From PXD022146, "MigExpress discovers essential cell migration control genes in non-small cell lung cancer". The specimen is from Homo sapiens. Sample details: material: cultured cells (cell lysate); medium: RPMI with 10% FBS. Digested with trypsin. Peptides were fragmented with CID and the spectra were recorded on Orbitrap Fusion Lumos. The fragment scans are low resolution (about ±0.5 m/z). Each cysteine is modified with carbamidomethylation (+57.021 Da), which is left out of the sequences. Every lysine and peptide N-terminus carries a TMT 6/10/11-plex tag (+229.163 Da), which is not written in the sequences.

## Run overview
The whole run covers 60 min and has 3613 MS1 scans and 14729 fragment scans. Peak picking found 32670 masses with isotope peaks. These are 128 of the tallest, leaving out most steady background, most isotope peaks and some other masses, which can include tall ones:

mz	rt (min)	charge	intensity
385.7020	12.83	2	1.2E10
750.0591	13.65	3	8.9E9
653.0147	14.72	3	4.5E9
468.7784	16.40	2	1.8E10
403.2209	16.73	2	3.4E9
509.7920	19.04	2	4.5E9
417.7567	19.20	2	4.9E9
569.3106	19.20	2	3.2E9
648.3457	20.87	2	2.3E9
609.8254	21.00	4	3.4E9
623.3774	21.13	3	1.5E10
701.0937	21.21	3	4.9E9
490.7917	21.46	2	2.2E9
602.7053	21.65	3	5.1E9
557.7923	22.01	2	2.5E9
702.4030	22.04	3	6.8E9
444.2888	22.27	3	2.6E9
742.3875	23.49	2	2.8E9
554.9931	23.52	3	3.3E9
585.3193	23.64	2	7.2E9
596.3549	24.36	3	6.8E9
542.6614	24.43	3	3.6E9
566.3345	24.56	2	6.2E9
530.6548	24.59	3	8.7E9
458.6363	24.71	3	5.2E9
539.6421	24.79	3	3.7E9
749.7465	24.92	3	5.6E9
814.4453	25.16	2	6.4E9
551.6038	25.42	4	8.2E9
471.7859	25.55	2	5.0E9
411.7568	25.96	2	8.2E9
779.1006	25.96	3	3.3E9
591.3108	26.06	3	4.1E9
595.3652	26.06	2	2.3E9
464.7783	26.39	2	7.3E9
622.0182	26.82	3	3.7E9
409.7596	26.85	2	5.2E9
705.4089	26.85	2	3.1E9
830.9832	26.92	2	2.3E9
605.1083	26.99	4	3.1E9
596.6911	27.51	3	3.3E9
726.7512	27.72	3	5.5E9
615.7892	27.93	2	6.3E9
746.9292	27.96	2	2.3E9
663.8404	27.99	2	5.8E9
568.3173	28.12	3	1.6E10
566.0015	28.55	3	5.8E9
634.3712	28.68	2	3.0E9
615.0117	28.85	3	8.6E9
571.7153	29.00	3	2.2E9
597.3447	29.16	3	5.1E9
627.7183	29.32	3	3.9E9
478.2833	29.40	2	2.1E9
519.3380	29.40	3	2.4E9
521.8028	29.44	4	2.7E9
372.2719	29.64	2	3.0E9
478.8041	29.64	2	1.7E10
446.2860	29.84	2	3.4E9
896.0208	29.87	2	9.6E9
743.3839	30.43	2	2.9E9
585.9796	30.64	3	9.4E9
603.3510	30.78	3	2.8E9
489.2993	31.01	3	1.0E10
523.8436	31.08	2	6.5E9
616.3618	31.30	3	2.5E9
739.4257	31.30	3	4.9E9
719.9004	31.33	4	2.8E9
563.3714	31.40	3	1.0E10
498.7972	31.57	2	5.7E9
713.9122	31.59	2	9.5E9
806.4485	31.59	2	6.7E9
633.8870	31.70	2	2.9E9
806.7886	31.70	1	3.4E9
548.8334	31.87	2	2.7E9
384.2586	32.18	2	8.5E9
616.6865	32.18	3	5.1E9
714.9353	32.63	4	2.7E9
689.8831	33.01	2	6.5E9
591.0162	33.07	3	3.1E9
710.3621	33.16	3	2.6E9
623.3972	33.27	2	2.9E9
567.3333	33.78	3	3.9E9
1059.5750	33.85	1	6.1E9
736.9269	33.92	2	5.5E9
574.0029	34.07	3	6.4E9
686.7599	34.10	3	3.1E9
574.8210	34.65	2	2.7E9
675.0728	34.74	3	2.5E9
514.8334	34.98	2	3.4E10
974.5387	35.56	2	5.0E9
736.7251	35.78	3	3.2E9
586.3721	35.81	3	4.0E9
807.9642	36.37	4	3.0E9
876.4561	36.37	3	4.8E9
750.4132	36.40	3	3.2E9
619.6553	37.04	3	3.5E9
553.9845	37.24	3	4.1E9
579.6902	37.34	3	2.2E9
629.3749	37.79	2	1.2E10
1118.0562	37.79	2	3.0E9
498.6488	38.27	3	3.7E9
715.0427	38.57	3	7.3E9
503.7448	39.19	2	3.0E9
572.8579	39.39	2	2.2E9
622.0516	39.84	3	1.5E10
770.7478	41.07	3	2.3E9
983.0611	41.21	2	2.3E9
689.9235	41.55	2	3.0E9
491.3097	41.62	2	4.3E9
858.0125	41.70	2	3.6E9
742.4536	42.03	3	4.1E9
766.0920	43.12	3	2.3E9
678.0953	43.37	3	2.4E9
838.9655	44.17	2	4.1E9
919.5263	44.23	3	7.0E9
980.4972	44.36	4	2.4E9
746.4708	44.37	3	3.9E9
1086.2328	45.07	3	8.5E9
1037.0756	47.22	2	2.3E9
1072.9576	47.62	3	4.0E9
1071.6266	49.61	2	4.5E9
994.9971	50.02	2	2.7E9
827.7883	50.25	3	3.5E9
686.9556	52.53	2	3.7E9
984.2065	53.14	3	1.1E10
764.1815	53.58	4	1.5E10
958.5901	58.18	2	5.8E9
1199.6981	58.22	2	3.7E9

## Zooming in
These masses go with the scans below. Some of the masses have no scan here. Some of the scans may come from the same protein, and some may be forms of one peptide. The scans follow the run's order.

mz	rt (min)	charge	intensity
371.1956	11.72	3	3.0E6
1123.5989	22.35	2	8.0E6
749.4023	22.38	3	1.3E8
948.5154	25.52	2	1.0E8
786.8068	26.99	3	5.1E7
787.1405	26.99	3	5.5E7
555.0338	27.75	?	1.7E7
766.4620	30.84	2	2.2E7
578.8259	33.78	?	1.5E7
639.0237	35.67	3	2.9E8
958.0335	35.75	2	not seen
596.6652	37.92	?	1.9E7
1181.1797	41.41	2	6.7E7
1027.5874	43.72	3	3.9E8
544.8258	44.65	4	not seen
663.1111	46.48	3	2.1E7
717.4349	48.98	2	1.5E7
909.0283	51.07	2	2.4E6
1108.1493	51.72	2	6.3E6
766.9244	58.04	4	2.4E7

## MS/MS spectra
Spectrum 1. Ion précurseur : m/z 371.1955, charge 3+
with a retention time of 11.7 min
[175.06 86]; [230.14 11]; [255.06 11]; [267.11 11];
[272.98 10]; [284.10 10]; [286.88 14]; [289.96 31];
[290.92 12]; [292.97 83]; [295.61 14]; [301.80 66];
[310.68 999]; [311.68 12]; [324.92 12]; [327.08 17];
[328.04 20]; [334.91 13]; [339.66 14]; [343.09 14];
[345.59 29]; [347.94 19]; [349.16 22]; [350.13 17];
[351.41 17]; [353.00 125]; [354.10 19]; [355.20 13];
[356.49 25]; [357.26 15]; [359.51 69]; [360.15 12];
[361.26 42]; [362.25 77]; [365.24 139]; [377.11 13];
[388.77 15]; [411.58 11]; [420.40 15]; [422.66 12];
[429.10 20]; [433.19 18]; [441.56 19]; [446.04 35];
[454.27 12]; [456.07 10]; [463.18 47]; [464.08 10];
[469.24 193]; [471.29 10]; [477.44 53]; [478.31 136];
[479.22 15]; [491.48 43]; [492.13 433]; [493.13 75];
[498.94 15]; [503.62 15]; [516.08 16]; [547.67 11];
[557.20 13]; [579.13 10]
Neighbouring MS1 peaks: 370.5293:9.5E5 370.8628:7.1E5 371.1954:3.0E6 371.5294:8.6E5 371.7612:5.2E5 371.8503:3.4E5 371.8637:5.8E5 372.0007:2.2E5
Putative peptide: FDSSRDR
Match confidence: 95%
Interpreted peaks: 175.06 [y1], 289.96 [y2], 446.04 [y3], 310.68 [y5++], 492.13 [b2], 469.24 [b6++], 349.16 [a1], 365.24 [precursor-H2O+++], 493.13 [b2 isotope]

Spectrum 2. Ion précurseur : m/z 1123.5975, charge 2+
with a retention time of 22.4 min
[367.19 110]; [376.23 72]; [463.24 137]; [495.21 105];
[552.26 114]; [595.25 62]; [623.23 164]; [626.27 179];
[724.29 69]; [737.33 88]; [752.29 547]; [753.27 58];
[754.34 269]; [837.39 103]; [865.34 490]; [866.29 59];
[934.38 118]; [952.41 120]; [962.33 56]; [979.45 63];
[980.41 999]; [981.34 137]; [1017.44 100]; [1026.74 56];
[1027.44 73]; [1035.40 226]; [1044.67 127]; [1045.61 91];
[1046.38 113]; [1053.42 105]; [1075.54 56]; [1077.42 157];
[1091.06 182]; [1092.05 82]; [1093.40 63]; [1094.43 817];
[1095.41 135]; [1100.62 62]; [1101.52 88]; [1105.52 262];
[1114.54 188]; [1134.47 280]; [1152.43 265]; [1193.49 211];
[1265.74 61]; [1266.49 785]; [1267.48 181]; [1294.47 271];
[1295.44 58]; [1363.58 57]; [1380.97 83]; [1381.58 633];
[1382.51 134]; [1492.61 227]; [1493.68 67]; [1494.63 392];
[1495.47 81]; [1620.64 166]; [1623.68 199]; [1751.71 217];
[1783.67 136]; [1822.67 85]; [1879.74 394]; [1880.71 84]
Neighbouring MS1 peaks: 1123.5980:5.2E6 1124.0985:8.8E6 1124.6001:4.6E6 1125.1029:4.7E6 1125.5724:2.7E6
Putative peptide: HGAGAEISTVNPEQYSK
Match confidence: 99%
Interpreted peaks: 376.23 [y1], 463.24 [y2], 626.27 [y3], 754.34 [y4], 980.41 [y6], 1094.43 [y7], 1193.49 [y8], 1294.47 [y9], 1381.58 [y10], 1494.63 [y11], 1623.68 [y12], 1751.71 [y14], 1822.67 [y15], 1879.74 [y16], 367.19 [b1], 495.21 [b3], 552.26 [b4], 623.23 [b5], 752.29 [b6], 865.34 [b7], 952.41 [b8], 1053.42 [b9], 1152.43 [b10], 1266.49 [b11], 1492.61 [b13], 1620.64 [b14], 1783.67 [b15], 737.33 [y4-NH3], 962.33 [y6-H2O], 1077.42 [y7-NH3], 934.38 [b8-H2O], 1035.40 [b9-H2O], 1134.47 [b10-H2O], 595.25 [a5], 724.29 [a6], 837.39 [a7], 1114.54 [precursor-H2O++], 753.27 [b6 isotope], 981.34 [y6 isotope], 1095.41 [y7 isotope], 1267.48 [b11 isotope], 1295.44 [y9 isotope], 1382.51 [y10 isotope], 1493.68 [b13 isotope], 1495.47 [y11 isotope], 1880.71 [y16 isotope]

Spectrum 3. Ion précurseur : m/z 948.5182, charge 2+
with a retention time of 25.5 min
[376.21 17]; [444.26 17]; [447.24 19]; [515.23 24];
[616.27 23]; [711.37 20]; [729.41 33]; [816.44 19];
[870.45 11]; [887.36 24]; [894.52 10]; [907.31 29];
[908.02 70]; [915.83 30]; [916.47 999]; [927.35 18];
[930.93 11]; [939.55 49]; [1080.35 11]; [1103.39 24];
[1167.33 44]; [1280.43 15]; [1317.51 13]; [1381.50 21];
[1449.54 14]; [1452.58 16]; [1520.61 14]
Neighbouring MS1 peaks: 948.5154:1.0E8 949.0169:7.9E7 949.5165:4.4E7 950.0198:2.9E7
Putative peptide: TLATLSENNM[Oxidation]EAK
Match confidence: 99%
Interpreted peaks: 376.21 [y1], 447.24 [y2], 1167.33 [y8], 1381.50 [y10], 515.23 [b3], 616.27 [b4], 729.41 [b5], 816.44 [b6], 1449.54 [b11], 1520.61 [b12], 711.37 [b5-H2O], 939.55 [precursor-H2O++]

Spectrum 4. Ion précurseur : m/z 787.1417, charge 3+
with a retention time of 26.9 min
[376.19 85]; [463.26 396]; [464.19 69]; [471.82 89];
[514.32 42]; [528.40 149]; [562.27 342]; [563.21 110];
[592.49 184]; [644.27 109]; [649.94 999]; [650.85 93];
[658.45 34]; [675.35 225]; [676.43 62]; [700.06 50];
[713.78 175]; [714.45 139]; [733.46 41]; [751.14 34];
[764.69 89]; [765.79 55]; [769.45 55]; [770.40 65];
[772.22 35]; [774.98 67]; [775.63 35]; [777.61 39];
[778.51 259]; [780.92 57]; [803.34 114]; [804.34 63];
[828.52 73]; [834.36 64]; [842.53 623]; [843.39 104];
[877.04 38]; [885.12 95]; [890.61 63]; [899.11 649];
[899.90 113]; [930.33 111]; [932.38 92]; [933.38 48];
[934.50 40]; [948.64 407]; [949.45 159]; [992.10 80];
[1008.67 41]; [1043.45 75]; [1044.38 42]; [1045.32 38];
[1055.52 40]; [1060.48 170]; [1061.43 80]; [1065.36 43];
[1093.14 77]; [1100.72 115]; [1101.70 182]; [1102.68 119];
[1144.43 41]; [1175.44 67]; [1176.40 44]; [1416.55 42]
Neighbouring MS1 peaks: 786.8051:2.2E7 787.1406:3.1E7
Putative peptide: LKNQIQDQEQLVSK selected as M+1
Match confidence: 99%
Interpreted peaks: 376.19 [y1], 463.26 [y2], 562.27 [y3], 675.35 [y4], 803.34 [y5], 932.38 [y6], 1060.48 [y7], 1175.44 [y8], 1416.55 [y10], 1008.67 [y13++], 471.82 [b4++], 1055.52 [b5], 528.40 [b5++], 592.49 [b6++], 649.94 [b7++], 713.78 [b8++], 778.51 [b9++], 842.53 [b10++], 899.11 [b11++], 948.64 [b12++], 992.10 [b13++], 1043.45 [y7-NH3], 769.45 [b9-H2O++], 464.19 [y2 isotope], 563.21 [y3 isotope], 676.43 [y4 isotope], 804.34 [y5 isotope], 933.38 [y6 isotope], 1044.38 [y7-NH3 isotope], 1061.43 [y7 isotope], 1176.40 [y8 isotope]

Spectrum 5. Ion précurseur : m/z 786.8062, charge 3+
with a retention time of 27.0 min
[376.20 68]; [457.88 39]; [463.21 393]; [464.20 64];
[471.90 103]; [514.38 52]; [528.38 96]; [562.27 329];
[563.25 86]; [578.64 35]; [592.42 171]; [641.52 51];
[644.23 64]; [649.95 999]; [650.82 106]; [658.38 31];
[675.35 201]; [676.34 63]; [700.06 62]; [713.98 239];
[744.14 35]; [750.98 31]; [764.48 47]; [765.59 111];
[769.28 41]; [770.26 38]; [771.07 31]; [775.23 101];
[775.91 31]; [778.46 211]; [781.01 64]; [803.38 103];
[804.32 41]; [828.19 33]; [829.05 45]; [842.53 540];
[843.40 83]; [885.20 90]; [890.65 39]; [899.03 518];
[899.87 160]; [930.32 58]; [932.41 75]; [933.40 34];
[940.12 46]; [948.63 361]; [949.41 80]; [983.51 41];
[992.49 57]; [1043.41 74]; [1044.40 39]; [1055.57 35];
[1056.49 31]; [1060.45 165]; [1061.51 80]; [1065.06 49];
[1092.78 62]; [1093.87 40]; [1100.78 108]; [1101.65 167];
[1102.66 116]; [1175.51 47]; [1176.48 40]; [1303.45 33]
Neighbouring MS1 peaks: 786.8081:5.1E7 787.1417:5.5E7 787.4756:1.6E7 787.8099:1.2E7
Putative peptide: LKNQIQDQEQLVSK
Match confidence: 99%
Interpreted peaks: 376.20 [y1], 463.21 [y2], 562.27 [y3], 675.35 [y4], 803.38 [y5], 932.41 [y6], 1060.45 [y7], 1175.51 [y8], 471.90 [b4++], 1055.57 [b5], 528.38 [b5++], 592.42 [b6++], 649.95 [b7++], 713.98 [b8++], 778.46 [b9++], 842.53 [b10++], 899.03 [b11++], 948.63 [b12++], 658.38 [y4-NH3], 464.20 [y2 isotope], 563.25 [y3 isotope], 676.34 [y4 isotope], 804.32 [y5 isotope], 933.40 [y6 isotope], 1061.51 [y7 isotope], 1176.48 [y8 isotope]

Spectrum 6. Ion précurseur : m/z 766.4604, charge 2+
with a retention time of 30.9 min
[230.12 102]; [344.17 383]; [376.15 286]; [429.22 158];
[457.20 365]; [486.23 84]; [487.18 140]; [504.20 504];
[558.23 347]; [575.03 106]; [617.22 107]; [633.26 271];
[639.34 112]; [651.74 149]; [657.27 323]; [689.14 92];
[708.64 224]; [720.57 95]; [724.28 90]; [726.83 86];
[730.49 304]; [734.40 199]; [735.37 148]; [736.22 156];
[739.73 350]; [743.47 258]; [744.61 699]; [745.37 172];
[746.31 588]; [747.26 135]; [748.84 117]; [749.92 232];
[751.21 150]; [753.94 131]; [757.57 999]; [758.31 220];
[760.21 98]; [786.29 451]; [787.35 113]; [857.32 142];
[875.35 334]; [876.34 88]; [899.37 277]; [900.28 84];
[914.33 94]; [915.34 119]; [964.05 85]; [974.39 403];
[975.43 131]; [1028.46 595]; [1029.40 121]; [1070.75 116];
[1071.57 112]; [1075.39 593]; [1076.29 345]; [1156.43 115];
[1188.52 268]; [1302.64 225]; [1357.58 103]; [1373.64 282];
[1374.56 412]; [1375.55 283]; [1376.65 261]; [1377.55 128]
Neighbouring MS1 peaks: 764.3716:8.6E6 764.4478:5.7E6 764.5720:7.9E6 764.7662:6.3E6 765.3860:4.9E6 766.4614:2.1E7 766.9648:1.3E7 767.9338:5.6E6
Putative peptide: NLTVELEQK
Match confidence: 99%
Interpreted peaks: 376.15 [y1], 504.20 [y2], 633.26 [y3], 746.31 [y4], 875.35 [y5], 974.39 [y6], 1075.39 [y7], 1188.52 [y8], 344.17 [b1], 457.20 [b2], 558.23 [b3], 657.27 [b4], 786.29 [b5], 899.37 [b6], 1028.46 [b7], 1156.43 [b8], 486.23 [y2-H2O], 487.18 [y2-NH3], 857.32 [y5-H2O], 639.34 [b4-H2O], 429.22 [a2], 757.57 [precursor-H2O++], 747.26 [y4 isotope], 787.35 [b5 isotope], 876.34 [y5 isotope], 900.28 [b6 isotope], 975.43 [y6 isotope], 1029.40 [b7 isotope], 1076.29 [y7 isotope]

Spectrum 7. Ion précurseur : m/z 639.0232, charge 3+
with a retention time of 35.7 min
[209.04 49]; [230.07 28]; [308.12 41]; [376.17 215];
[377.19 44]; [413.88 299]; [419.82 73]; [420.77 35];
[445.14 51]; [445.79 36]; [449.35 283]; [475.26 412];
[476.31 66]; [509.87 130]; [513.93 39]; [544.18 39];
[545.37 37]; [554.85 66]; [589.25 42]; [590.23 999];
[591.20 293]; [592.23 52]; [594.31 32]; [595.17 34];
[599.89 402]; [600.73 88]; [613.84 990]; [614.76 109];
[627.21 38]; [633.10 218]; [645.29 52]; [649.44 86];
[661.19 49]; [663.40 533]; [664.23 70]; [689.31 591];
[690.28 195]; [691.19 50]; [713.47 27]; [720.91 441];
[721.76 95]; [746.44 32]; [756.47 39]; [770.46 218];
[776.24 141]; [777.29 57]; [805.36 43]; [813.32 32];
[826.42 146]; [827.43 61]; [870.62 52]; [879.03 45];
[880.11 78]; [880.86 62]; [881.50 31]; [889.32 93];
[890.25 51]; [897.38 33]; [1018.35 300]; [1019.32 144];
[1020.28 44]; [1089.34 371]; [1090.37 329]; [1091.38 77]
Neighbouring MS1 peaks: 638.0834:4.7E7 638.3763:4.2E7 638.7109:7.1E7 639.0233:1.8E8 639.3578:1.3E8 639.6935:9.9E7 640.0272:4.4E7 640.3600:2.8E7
Putative peptide: WQTMIEAHVDVK
Match confidence: 99%
Interpreted peaks: 376.17 [y1], 475.26 [y2], 590.23 [y3], 689.31 [y4], 826.42 [y5], 413.88 [y5++], 897.38 [y6], 449.35 [y6++], 544.18 [b2], 645.29 [b3], 776.24 [b4], 889.32 [b5], 1018.35 [b6], 509.87 [b6++], 1089.34 [b7], 613.84 [b8++], 663.40 [b9++], 720.91 [b10++], 770.46 [b11++], 633.10 [precursor-H2O+++], 377.19 [y1 isotope], 476.31 [y2 isotope], 591.20 [y3 isotope], 690.28 [y4 isotope], 777.29 [b4 isotope], 827.43 [y5 isotope], 890.25 [b5 isotope], 1019.32 [b6 isotope]

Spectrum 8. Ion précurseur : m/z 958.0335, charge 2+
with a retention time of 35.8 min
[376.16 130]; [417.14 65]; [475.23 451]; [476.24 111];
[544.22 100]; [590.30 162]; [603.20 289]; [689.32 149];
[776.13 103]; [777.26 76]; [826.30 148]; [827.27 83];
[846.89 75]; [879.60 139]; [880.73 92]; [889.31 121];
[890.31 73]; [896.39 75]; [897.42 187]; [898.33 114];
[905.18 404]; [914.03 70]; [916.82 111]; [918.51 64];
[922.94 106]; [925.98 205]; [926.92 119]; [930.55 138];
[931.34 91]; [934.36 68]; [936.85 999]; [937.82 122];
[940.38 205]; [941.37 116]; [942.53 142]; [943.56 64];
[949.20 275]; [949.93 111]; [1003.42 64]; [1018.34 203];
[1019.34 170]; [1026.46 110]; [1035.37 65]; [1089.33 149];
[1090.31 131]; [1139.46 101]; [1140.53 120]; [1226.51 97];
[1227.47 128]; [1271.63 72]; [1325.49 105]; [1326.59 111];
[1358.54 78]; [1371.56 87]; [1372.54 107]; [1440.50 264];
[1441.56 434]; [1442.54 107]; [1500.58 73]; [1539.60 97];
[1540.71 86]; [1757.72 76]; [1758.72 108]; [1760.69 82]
Same neutral mass as scan 7, in a different charge state and at about the same time. The peaks in common include scan 7's b6, b7, y1, y2, y3, y4, y5 and y6.
Putative peptide: WQTMIEAHVDVK
Match confidence: 99%
Interpreted peaks: 376.16 [y1], 475.23 [y2], 590.30 [y3], 689.32 [y4], 826.30 [y5], 897.42 [y6], 1026.46 [y7], 1139.46 [y8], 1371.56 [y10], 544.22 [b2], 776.13 [b4], 889.31 [b5], 1018.34 [b6], 1089.33 [b7], 1226.51 [b8], 1325.49 [b9], 1440.50 [b10], 1539.60 [b11], 949.20 [precursor-H2O++], 476.24 [y2 isotope], 827.27 [y5 isotope], 890.31 [b5 isotope], 898.33 [y6 isotope], 1090.31 [b7 isotope], 1540.71 [b11 isotope]

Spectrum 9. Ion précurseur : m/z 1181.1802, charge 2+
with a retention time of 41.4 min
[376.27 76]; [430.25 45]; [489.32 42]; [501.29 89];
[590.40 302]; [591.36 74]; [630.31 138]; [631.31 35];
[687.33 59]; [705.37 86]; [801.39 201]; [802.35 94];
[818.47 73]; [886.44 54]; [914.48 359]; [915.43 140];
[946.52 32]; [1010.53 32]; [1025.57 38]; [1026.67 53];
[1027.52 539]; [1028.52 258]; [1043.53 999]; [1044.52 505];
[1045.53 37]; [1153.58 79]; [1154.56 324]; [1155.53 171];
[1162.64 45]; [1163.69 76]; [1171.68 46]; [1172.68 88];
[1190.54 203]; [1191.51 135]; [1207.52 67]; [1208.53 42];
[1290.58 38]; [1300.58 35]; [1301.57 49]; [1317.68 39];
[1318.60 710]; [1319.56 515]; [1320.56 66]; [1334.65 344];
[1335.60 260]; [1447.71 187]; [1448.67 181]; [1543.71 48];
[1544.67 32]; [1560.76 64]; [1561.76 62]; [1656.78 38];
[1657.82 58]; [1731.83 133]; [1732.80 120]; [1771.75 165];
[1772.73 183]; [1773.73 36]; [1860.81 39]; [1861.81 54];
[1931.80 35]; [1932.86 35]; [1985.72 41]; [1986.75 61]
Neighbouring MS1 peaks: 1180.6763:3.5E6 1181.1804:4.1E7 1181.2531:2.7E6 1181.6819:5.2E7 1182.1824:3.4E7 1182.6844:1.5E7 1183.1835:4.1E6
Putative peptide: SLAEGNLLYQPQLDTLK
Match confidence: 99%
Interpreted peaks: 376.27 [y1], 489.32 [y2], 590.40 [y3], 705.37 [y4], 818.47 [y5], 946.52 [y6], 1043.53 [y7], 1171.68 [y8], 1334.65 [y9], 1447.71 [y10], 1560.76 [y11], 1731.83 [y13], 1860.81 [y14], 430.25 [b2], 501.29 [b3], 630.31 [b4], 914.48 [b7], 1027.52 [b8], 1190.54 [b9], 1318.60 [b10], 1543.71 [b12], 1656.78 [b13], 1771.75 [b14], 1025.57 [y7-H2O], 1153.58 [y8-H2O], 1154.56 [y8-NH3], 1317.68 [y9-NH3], 1657.82 [y12-NH3], 1010.53 [b8-NH3], 1300.58 [b10-H2O], 1301.57 [b10-NH3], 886.44 [a7], 1162.64 [a9], 1290.58 [a10], 801.39 [b6 or y5-NH3], 591.36 [y3 isotope], 631.31 [b4 isotope], 915.43 [b7 isotope], 1028.52 [b8 isotope], 1044.52 [y7 isotope], 1155.53 [y8-NH3 isotope], 1191.51 [b9 isotope], 1319.56 [b10 isotope], 1335.60 [y9 isotope], 1448.67 [y10 isotope], 1544.67 [b12 isotope], 1561.76 [y11 isotope], 1732.80 [y13 isotope], 1772.73 [b14 isotope], 1861.81 [y14 isotope]

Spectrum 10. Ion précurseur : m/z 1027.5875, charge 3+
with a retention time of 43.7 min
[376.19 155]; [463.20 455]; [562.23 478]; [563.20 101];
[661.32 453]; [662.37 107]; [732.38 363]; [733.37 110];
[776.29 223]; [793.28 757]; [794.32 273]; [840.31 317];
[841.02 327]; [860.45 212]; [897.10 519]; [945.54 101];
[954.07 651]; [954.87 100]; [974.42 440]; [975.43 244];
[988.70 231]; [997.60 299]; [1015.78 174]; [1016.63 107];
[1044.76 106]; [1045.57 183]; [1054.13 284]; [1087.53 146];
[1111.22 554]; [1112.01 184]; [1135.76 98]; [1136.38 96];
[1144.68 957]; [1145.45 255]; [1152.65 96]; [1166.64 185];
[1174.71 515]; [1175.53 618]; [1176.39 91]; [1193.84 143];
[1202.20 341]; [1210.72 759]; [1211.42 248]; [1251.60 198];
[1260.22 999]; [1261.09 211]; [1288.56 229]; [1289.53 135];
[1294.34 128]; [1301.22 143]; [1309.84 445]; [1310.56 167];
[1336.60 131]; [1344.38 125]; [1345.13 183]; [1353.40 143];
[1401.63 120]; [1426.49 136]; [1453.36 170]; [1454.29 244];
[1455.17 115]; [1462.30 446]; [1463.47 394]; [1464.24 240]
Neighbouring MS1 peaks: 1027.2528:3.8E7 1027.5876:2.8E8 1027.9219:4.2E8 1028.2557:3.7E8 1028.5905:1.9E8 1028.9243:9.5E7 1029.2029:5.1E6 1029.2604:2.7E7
Putative peptide: YTALDKWTNQLNSLNQAVVSK
Match confidence: 99%
Interpreted peaks: 376.19 [y1], 463.20 [y2], 562.23 [y3], 661.32 [y4], 732.38 [y5], 860.45 [y6], 974.42 [y7], 1087.53 [y8], 1174.71 [y9], 1288.56 [y10], 1401.63 [y11], 1144.68 [y16++], 1202.20 [y17++], 1294.34 [y19++], 793.28 [b5], 1336.60 [b7], 840.31 [b10++], 897.10 [b11++], 954.07 [b12++], 997.60 [b13++], 1054.13 [b14++], 1111.22 [b15++], 1175.53 [b16++], 1210.72 [b17++], 1260.22 [b18++], 1309.84 [b19++], 1353.40 [b20++], 776.29 [b9++ or b5-NH3], 1251.60 [b18-NH3++ or b18-H2O++], 563.20 [y3 isotope], 662.37 [y4 isotope], 733.37 [y5 isotope], 794.32 [b5 isotope], 975.43 [y7 isotope], 1289.53 [y10 isotope]

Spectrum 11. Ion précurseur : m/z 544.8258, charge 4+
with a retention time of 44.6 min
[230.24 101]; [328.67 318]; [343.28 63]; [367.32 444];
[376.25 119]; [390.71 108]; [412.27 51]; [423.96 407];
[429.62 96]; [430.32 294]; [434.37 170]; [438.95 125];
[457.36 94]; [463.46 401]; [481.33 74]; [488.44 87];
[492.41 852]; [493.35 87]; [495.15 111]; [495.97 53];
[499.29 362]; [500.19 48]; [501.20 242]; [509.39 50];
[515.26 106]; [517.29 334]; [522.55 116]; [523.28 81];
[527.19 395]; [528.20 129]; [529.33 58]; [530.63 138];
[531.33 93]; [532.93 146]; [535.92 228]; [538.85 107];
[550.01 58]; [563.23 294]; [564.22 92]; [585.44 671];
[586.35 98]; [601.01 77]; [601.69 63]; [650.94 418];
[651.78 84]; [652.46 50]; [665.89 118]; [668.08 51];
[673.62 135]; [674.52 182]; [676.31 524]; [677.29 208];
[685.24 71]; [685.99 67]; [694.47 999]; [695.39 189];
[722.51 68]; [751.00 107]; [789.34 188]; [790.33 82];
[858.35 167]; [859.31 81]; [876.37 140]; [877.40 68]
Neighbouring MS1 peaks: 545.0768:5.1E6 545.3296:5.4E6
Putative peptide: FADILSMADHLKK
Match confidence: 99%
Interpreted peaks: 376.25 [y1], 367.32 [y2++], 423.96 [y3++], 492.41 [y4++], 550.01 [y5++], 585.44 [y6++], 390.71 [y6+++], 650.94 [y7++], 434.37 [y7+++], 694.47 [y8++], 463.46 [y8+++], 751.00 [y9++], 501.20 [y9+++], 538.85 [y10+++], 563.23 [b3], 676.31 [b4], 789.34 [b5], 876.37 [b6], 438.95 [b6++], 665.89 [b10++], 722.51 [b11++], 564.22 [b3 isotope], 677.29 [b4 isotope], 790.33 [b5 isotope], 877.40 [b6 isotope]

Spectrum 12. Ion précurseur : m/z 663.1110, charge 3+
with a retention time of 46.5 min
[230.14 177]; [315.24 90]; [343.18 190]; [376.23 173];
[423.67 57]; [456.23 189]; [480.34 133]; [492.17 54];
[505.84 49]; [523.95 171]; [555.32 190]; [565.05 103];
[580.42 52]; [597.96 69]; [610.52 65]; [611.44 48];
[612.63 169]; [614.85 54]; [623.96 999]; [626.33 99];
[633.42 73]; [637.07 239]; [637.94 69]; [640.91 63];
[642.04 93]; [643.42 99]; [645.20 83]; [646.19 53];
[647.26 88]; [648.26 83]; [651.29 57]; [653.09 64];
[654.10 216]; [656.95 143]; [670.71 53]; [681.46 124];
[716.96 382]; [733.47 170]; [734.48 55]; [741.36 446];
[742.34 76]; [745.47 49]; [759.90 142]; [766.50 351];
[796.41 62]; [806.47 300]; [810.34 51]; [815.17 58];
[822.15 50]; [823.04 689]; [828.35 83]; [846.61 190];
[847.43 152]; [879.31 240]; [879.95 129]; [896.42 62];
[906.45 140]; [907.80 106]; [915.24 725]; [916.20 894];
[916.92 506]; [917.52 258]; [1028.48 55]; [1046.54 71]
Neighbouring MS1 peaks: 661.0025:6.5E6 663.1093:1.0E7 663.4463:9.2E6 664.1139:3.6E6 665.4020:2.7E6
Putative peptide: ILVADSLSLLKK
Match confidence: 99%
Interpreted peaks: 376.23 [y1], 733.47 [y2], 846.61 [y3], 423.67 [y3++], 480.34 [y4++], 1046.54 [y5], 523.95 [y5++], 580.42 [y6++], 623.96 [y7++], 681.46 [y8++], 716.96 [y9++], 766.50 [y10++], 823.04 [y11++], 343.18 [b1], 456.23 [b2], 555.32 [b3], 626.33 [b4], 741.36 [b5], 828.35 [b6], 1028.48 [b8], 806.47 [b11++], 614.85 [y7-H2O++], 315.24 [a1], 734.48 [y2 isotope], 742.34 [b5 isotope]

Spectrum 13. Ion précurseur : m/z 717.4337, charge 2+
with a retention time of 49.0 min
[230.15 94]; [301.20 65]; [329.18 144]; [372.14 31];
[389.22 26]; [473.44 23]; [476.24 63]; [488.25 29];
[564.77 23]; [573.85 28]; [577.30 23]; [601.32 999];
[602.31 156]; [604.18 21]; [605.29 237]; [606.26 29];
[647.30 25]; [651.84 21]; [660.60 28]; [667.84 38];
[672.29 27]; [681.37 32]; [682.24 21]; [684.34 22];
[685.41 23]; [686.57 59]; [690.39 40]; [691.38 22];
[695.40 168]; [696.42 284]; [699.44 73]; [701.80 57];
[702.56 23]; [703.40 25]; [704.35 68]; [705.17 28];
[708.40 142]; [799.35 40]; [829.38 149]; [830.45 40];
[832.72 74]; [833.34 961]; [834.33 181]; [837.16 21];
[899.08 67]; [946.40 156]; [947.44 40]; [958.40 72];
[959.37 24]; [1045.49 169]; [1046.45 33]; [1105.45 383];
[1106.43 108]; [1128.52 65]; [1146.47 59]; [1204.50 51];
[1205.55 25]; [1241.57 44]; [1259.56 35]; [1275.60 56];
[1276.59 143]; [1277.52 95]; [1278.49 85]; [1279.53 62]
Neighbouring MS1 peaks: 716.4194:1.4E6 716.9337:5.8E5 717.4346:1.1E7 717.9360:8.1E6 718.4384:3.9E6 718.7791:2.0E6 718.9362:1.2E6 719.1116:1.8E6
Putative peptide: VFELDLVTLR
Match confidence: 99%
Interpreted peaks: 389.22 [y3], 488.25 [y4], 601.32 [y5], 829.38 [y7], 958.40 [y8], 1105.45 [y9], 329.18 [b1], 476.24 [b2], 605.29 [b3], 833.34 [b5], 946.40 [b6], 1045.49 [b7], 1146.47 [b8], 1259.56 [b9], 372.14 [y3-NH3], 1128.52 [b8-H2O], 1241.57 [b9-H2O], 577.30 [a3], 690.39 [a4], 708.40 [precursor-H2O++], 602.31 [y5 isotope], 606.26 [b3 isotope], 830.45 [y7 isotope], 834.33 [b5 isotope], 947.44 [b6 isotope], 959.37 [y8 isotope], 1046.45 [b7 isotope], 1106.43 [y9 isotope]

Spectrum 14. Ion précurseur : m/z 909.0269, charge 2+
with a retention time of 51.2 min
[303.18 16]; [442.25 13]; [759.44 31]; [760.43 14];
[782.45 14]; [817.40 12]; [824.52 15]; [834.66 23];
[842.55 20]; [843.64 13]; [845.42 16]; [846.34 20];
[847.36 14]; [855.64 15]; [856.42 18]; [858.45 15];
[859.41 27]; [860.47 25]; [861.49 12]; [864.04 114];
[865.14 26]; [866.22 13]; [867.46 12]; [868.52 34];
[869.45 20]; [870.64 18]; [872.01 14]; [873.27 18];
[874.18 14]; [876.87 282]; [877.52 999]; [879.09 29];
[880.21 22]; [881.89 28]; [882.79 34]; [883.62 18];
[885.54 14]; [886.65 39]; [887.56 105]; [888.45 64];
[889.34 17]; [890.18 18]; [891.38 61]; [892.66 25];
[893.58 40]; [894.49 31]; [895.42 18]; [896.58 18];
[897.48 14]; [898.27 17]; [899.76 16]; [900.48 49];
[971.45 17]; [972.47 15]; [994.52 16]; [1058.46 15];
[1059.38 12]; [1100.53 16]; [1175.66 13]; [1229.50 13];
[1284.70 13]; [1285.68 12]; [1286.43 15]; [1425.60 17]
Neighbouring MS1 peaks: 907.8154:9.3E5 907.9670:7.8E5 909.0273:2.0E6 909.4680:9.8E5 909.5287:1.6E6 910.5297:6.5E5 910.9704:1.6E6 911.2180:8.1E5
Putative peptide: VLM[Oxidation]QELVTLIEQR
Match confidence: 90%
Interpreted peaks: 759.44 [y6], 846.34 [b5], 760.43 [y6 isotope], 847.36 [b5 isotope]

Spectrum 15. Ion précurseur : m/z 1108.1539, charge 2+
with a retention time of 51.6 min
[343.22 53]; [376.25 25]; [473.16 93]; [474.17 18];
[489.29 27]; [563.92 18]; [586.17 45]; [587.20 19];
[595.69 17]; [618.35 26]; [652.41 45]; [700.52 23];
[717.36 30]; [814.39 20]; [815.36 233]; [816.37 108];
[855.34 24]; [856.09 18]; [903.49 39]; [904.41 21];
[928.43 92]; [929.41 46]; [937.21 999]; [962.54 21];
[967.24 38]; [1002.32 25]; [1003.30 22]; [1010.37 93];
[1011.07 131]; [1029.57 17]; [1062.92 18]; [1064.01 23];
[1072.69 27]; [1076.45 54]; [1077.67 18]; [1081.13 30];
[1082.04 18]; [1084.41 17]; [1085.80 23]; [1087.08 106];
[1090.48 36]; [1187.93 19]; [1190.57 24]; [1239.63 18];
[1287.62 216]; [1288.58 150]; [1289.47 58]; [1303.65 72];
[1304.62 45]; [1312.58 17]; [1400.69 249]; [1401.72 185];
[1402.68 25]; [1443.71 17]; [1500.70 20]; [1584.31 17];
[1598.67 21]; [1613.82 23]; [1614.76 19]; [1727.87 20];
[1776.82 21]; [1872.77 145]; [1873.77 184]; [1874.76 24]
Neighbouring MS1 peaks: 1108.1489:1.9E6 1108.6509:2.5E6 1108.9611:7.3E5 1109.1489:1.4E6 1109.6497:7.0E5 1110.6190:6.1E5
Putative peptide: LPPYDIPGMVSVVELK
Match confidence: 99%
Interpreted peaks: 376.25 [y1], 489.29 [y2], 618.35 [y3], 717.36 [y4], 903.49 [y6], 1190.57 [y9], 1287.62 [y10], 1400.69 [y11], 1872.77 [y15], 937.21 [y15++], 343.22 [b1], 815.36 [b5], 928.43 [b6], 1312.58 [b10], 904.41 [y6 isotope], 929.41 [b6 isotope], 1288.58 [y10 isotope], 1401.72 [y11 isotope], 1873.77 [y15 isotope]

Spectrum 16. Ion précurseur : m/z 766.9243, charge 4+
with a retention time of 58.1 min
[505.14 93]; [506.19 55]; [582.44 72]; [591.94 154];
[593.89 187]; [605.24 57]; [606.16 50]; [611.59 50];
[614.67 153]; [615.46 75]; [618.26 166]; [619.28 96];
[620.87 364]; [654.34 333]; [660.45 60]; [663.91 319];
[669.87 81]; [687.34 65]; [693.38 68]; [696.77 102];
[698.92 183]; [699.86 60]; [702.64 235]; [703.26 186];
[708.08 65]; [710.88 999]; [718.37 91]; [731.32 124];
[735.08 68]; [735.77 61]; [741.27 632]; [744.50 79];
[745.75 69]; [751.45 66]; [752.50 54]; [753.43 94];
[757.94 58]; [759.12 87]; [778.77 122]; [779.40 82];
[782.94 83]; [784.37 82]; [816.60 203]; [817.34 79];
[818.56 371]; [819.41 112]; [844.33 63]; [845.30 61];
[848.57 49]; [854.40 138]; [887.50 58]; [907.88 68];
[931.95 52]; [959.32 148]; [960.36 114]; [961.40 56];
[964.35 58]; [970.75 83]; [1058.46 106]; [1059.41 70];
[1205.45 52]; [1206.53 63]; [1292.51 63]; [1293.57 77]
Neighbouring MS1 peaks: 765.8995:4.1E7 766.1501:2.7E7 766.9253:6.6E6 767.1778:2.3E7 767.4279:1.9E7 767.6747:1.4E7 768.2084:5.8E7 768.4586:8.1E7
Putative peptide: VACLLERDPIPAAHSFVDLLLCVAR
Match confidence: 99%
Interpreted peaks: 505.14 [y4], 618.26 [y5], 731.32 [y6], 844.33 [y7], 959.32 [y8], 1058.46 [y9], 593.89 [b8++], 698.92 [b10++], 782.94 [b12++], 818.56 [b13++], 620.87 [b15+++], 669.87 [b16+++], 702.64 [b17+++], 741.27 [b18+++], 778.77 [b19+++], 816.60 [b20+++], 854.40 [b21+++], 960.36 [y8 isotope], 1059.41 [y9 isotope]

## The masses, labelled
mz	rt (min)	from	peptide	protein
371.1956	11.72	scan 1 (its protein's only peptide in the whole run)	FDSSRDR	FKBP1A (or a close relative) (rests on one peptide)
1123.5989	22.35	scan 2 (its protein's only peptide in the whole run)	HGAGAEISTVNPEQYSK	PIP4K2A (or a close relative) (rests on one peptide)
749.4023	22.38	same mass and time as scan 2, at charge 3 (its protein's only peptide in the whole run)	HGAGAEISTVNPEQYSK	PIP4K2A (or a close relative) (rests on one peptide)
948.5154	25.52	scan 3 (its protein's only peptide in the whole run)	TLATLSENNM[Oxidation]EAK	MRPL46 (rests on one peptide)
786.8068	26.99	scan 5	LKNQIQDQEQLVSK	CENPF
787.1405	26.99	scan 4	LKNQIQDQEQLVSK selected as M+1	CENPF
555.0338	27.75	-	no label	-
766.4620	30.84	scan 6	NLTVELEQK	CENPF
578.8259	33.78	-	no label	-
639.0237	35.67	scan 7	WQTMIEAHVDVK	RPS3A
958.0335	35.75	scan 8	WQTMIEAHVDVK	RPS3A
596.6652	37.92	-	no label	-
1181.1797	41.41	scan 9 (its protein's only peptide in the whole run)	SLAEGNLLYQPQLDTLK	VPS37B (rests on one peptide)
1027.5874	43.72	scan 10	YTALDKWTNQLNSLNQAVVSK	COPS2
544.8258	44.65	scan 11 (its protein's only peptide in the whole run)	FADILSMADHLKK	FBXO30 (rests on one peptide)
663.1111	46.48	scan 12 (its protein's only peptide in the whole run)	ILVADSLSLLKK	VPS41 (rests on one peptide)
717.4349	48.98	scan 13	VFELDLVTLR	CENPF
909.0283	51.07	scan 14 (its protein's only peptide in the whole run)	VLM[Oxidation]QELVTLIEQR	MICALL1 (rests on one peptide)
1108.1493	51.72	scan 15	LPPYDIPGMVSVVELK	NUP160
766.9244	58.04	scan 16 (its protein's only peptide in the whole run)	VACLLERDPIPAAHSFVDLLLCVAR	BRAT1 (rests on one peptide)

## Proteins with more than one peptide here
- Scans 4, 5, 6 and 13: 3 peptides of Centromere protein F (CENPF, P49454). These scans cover residues 2200-2209, 2527-2540 and 2560-2568 of its 3114 residues.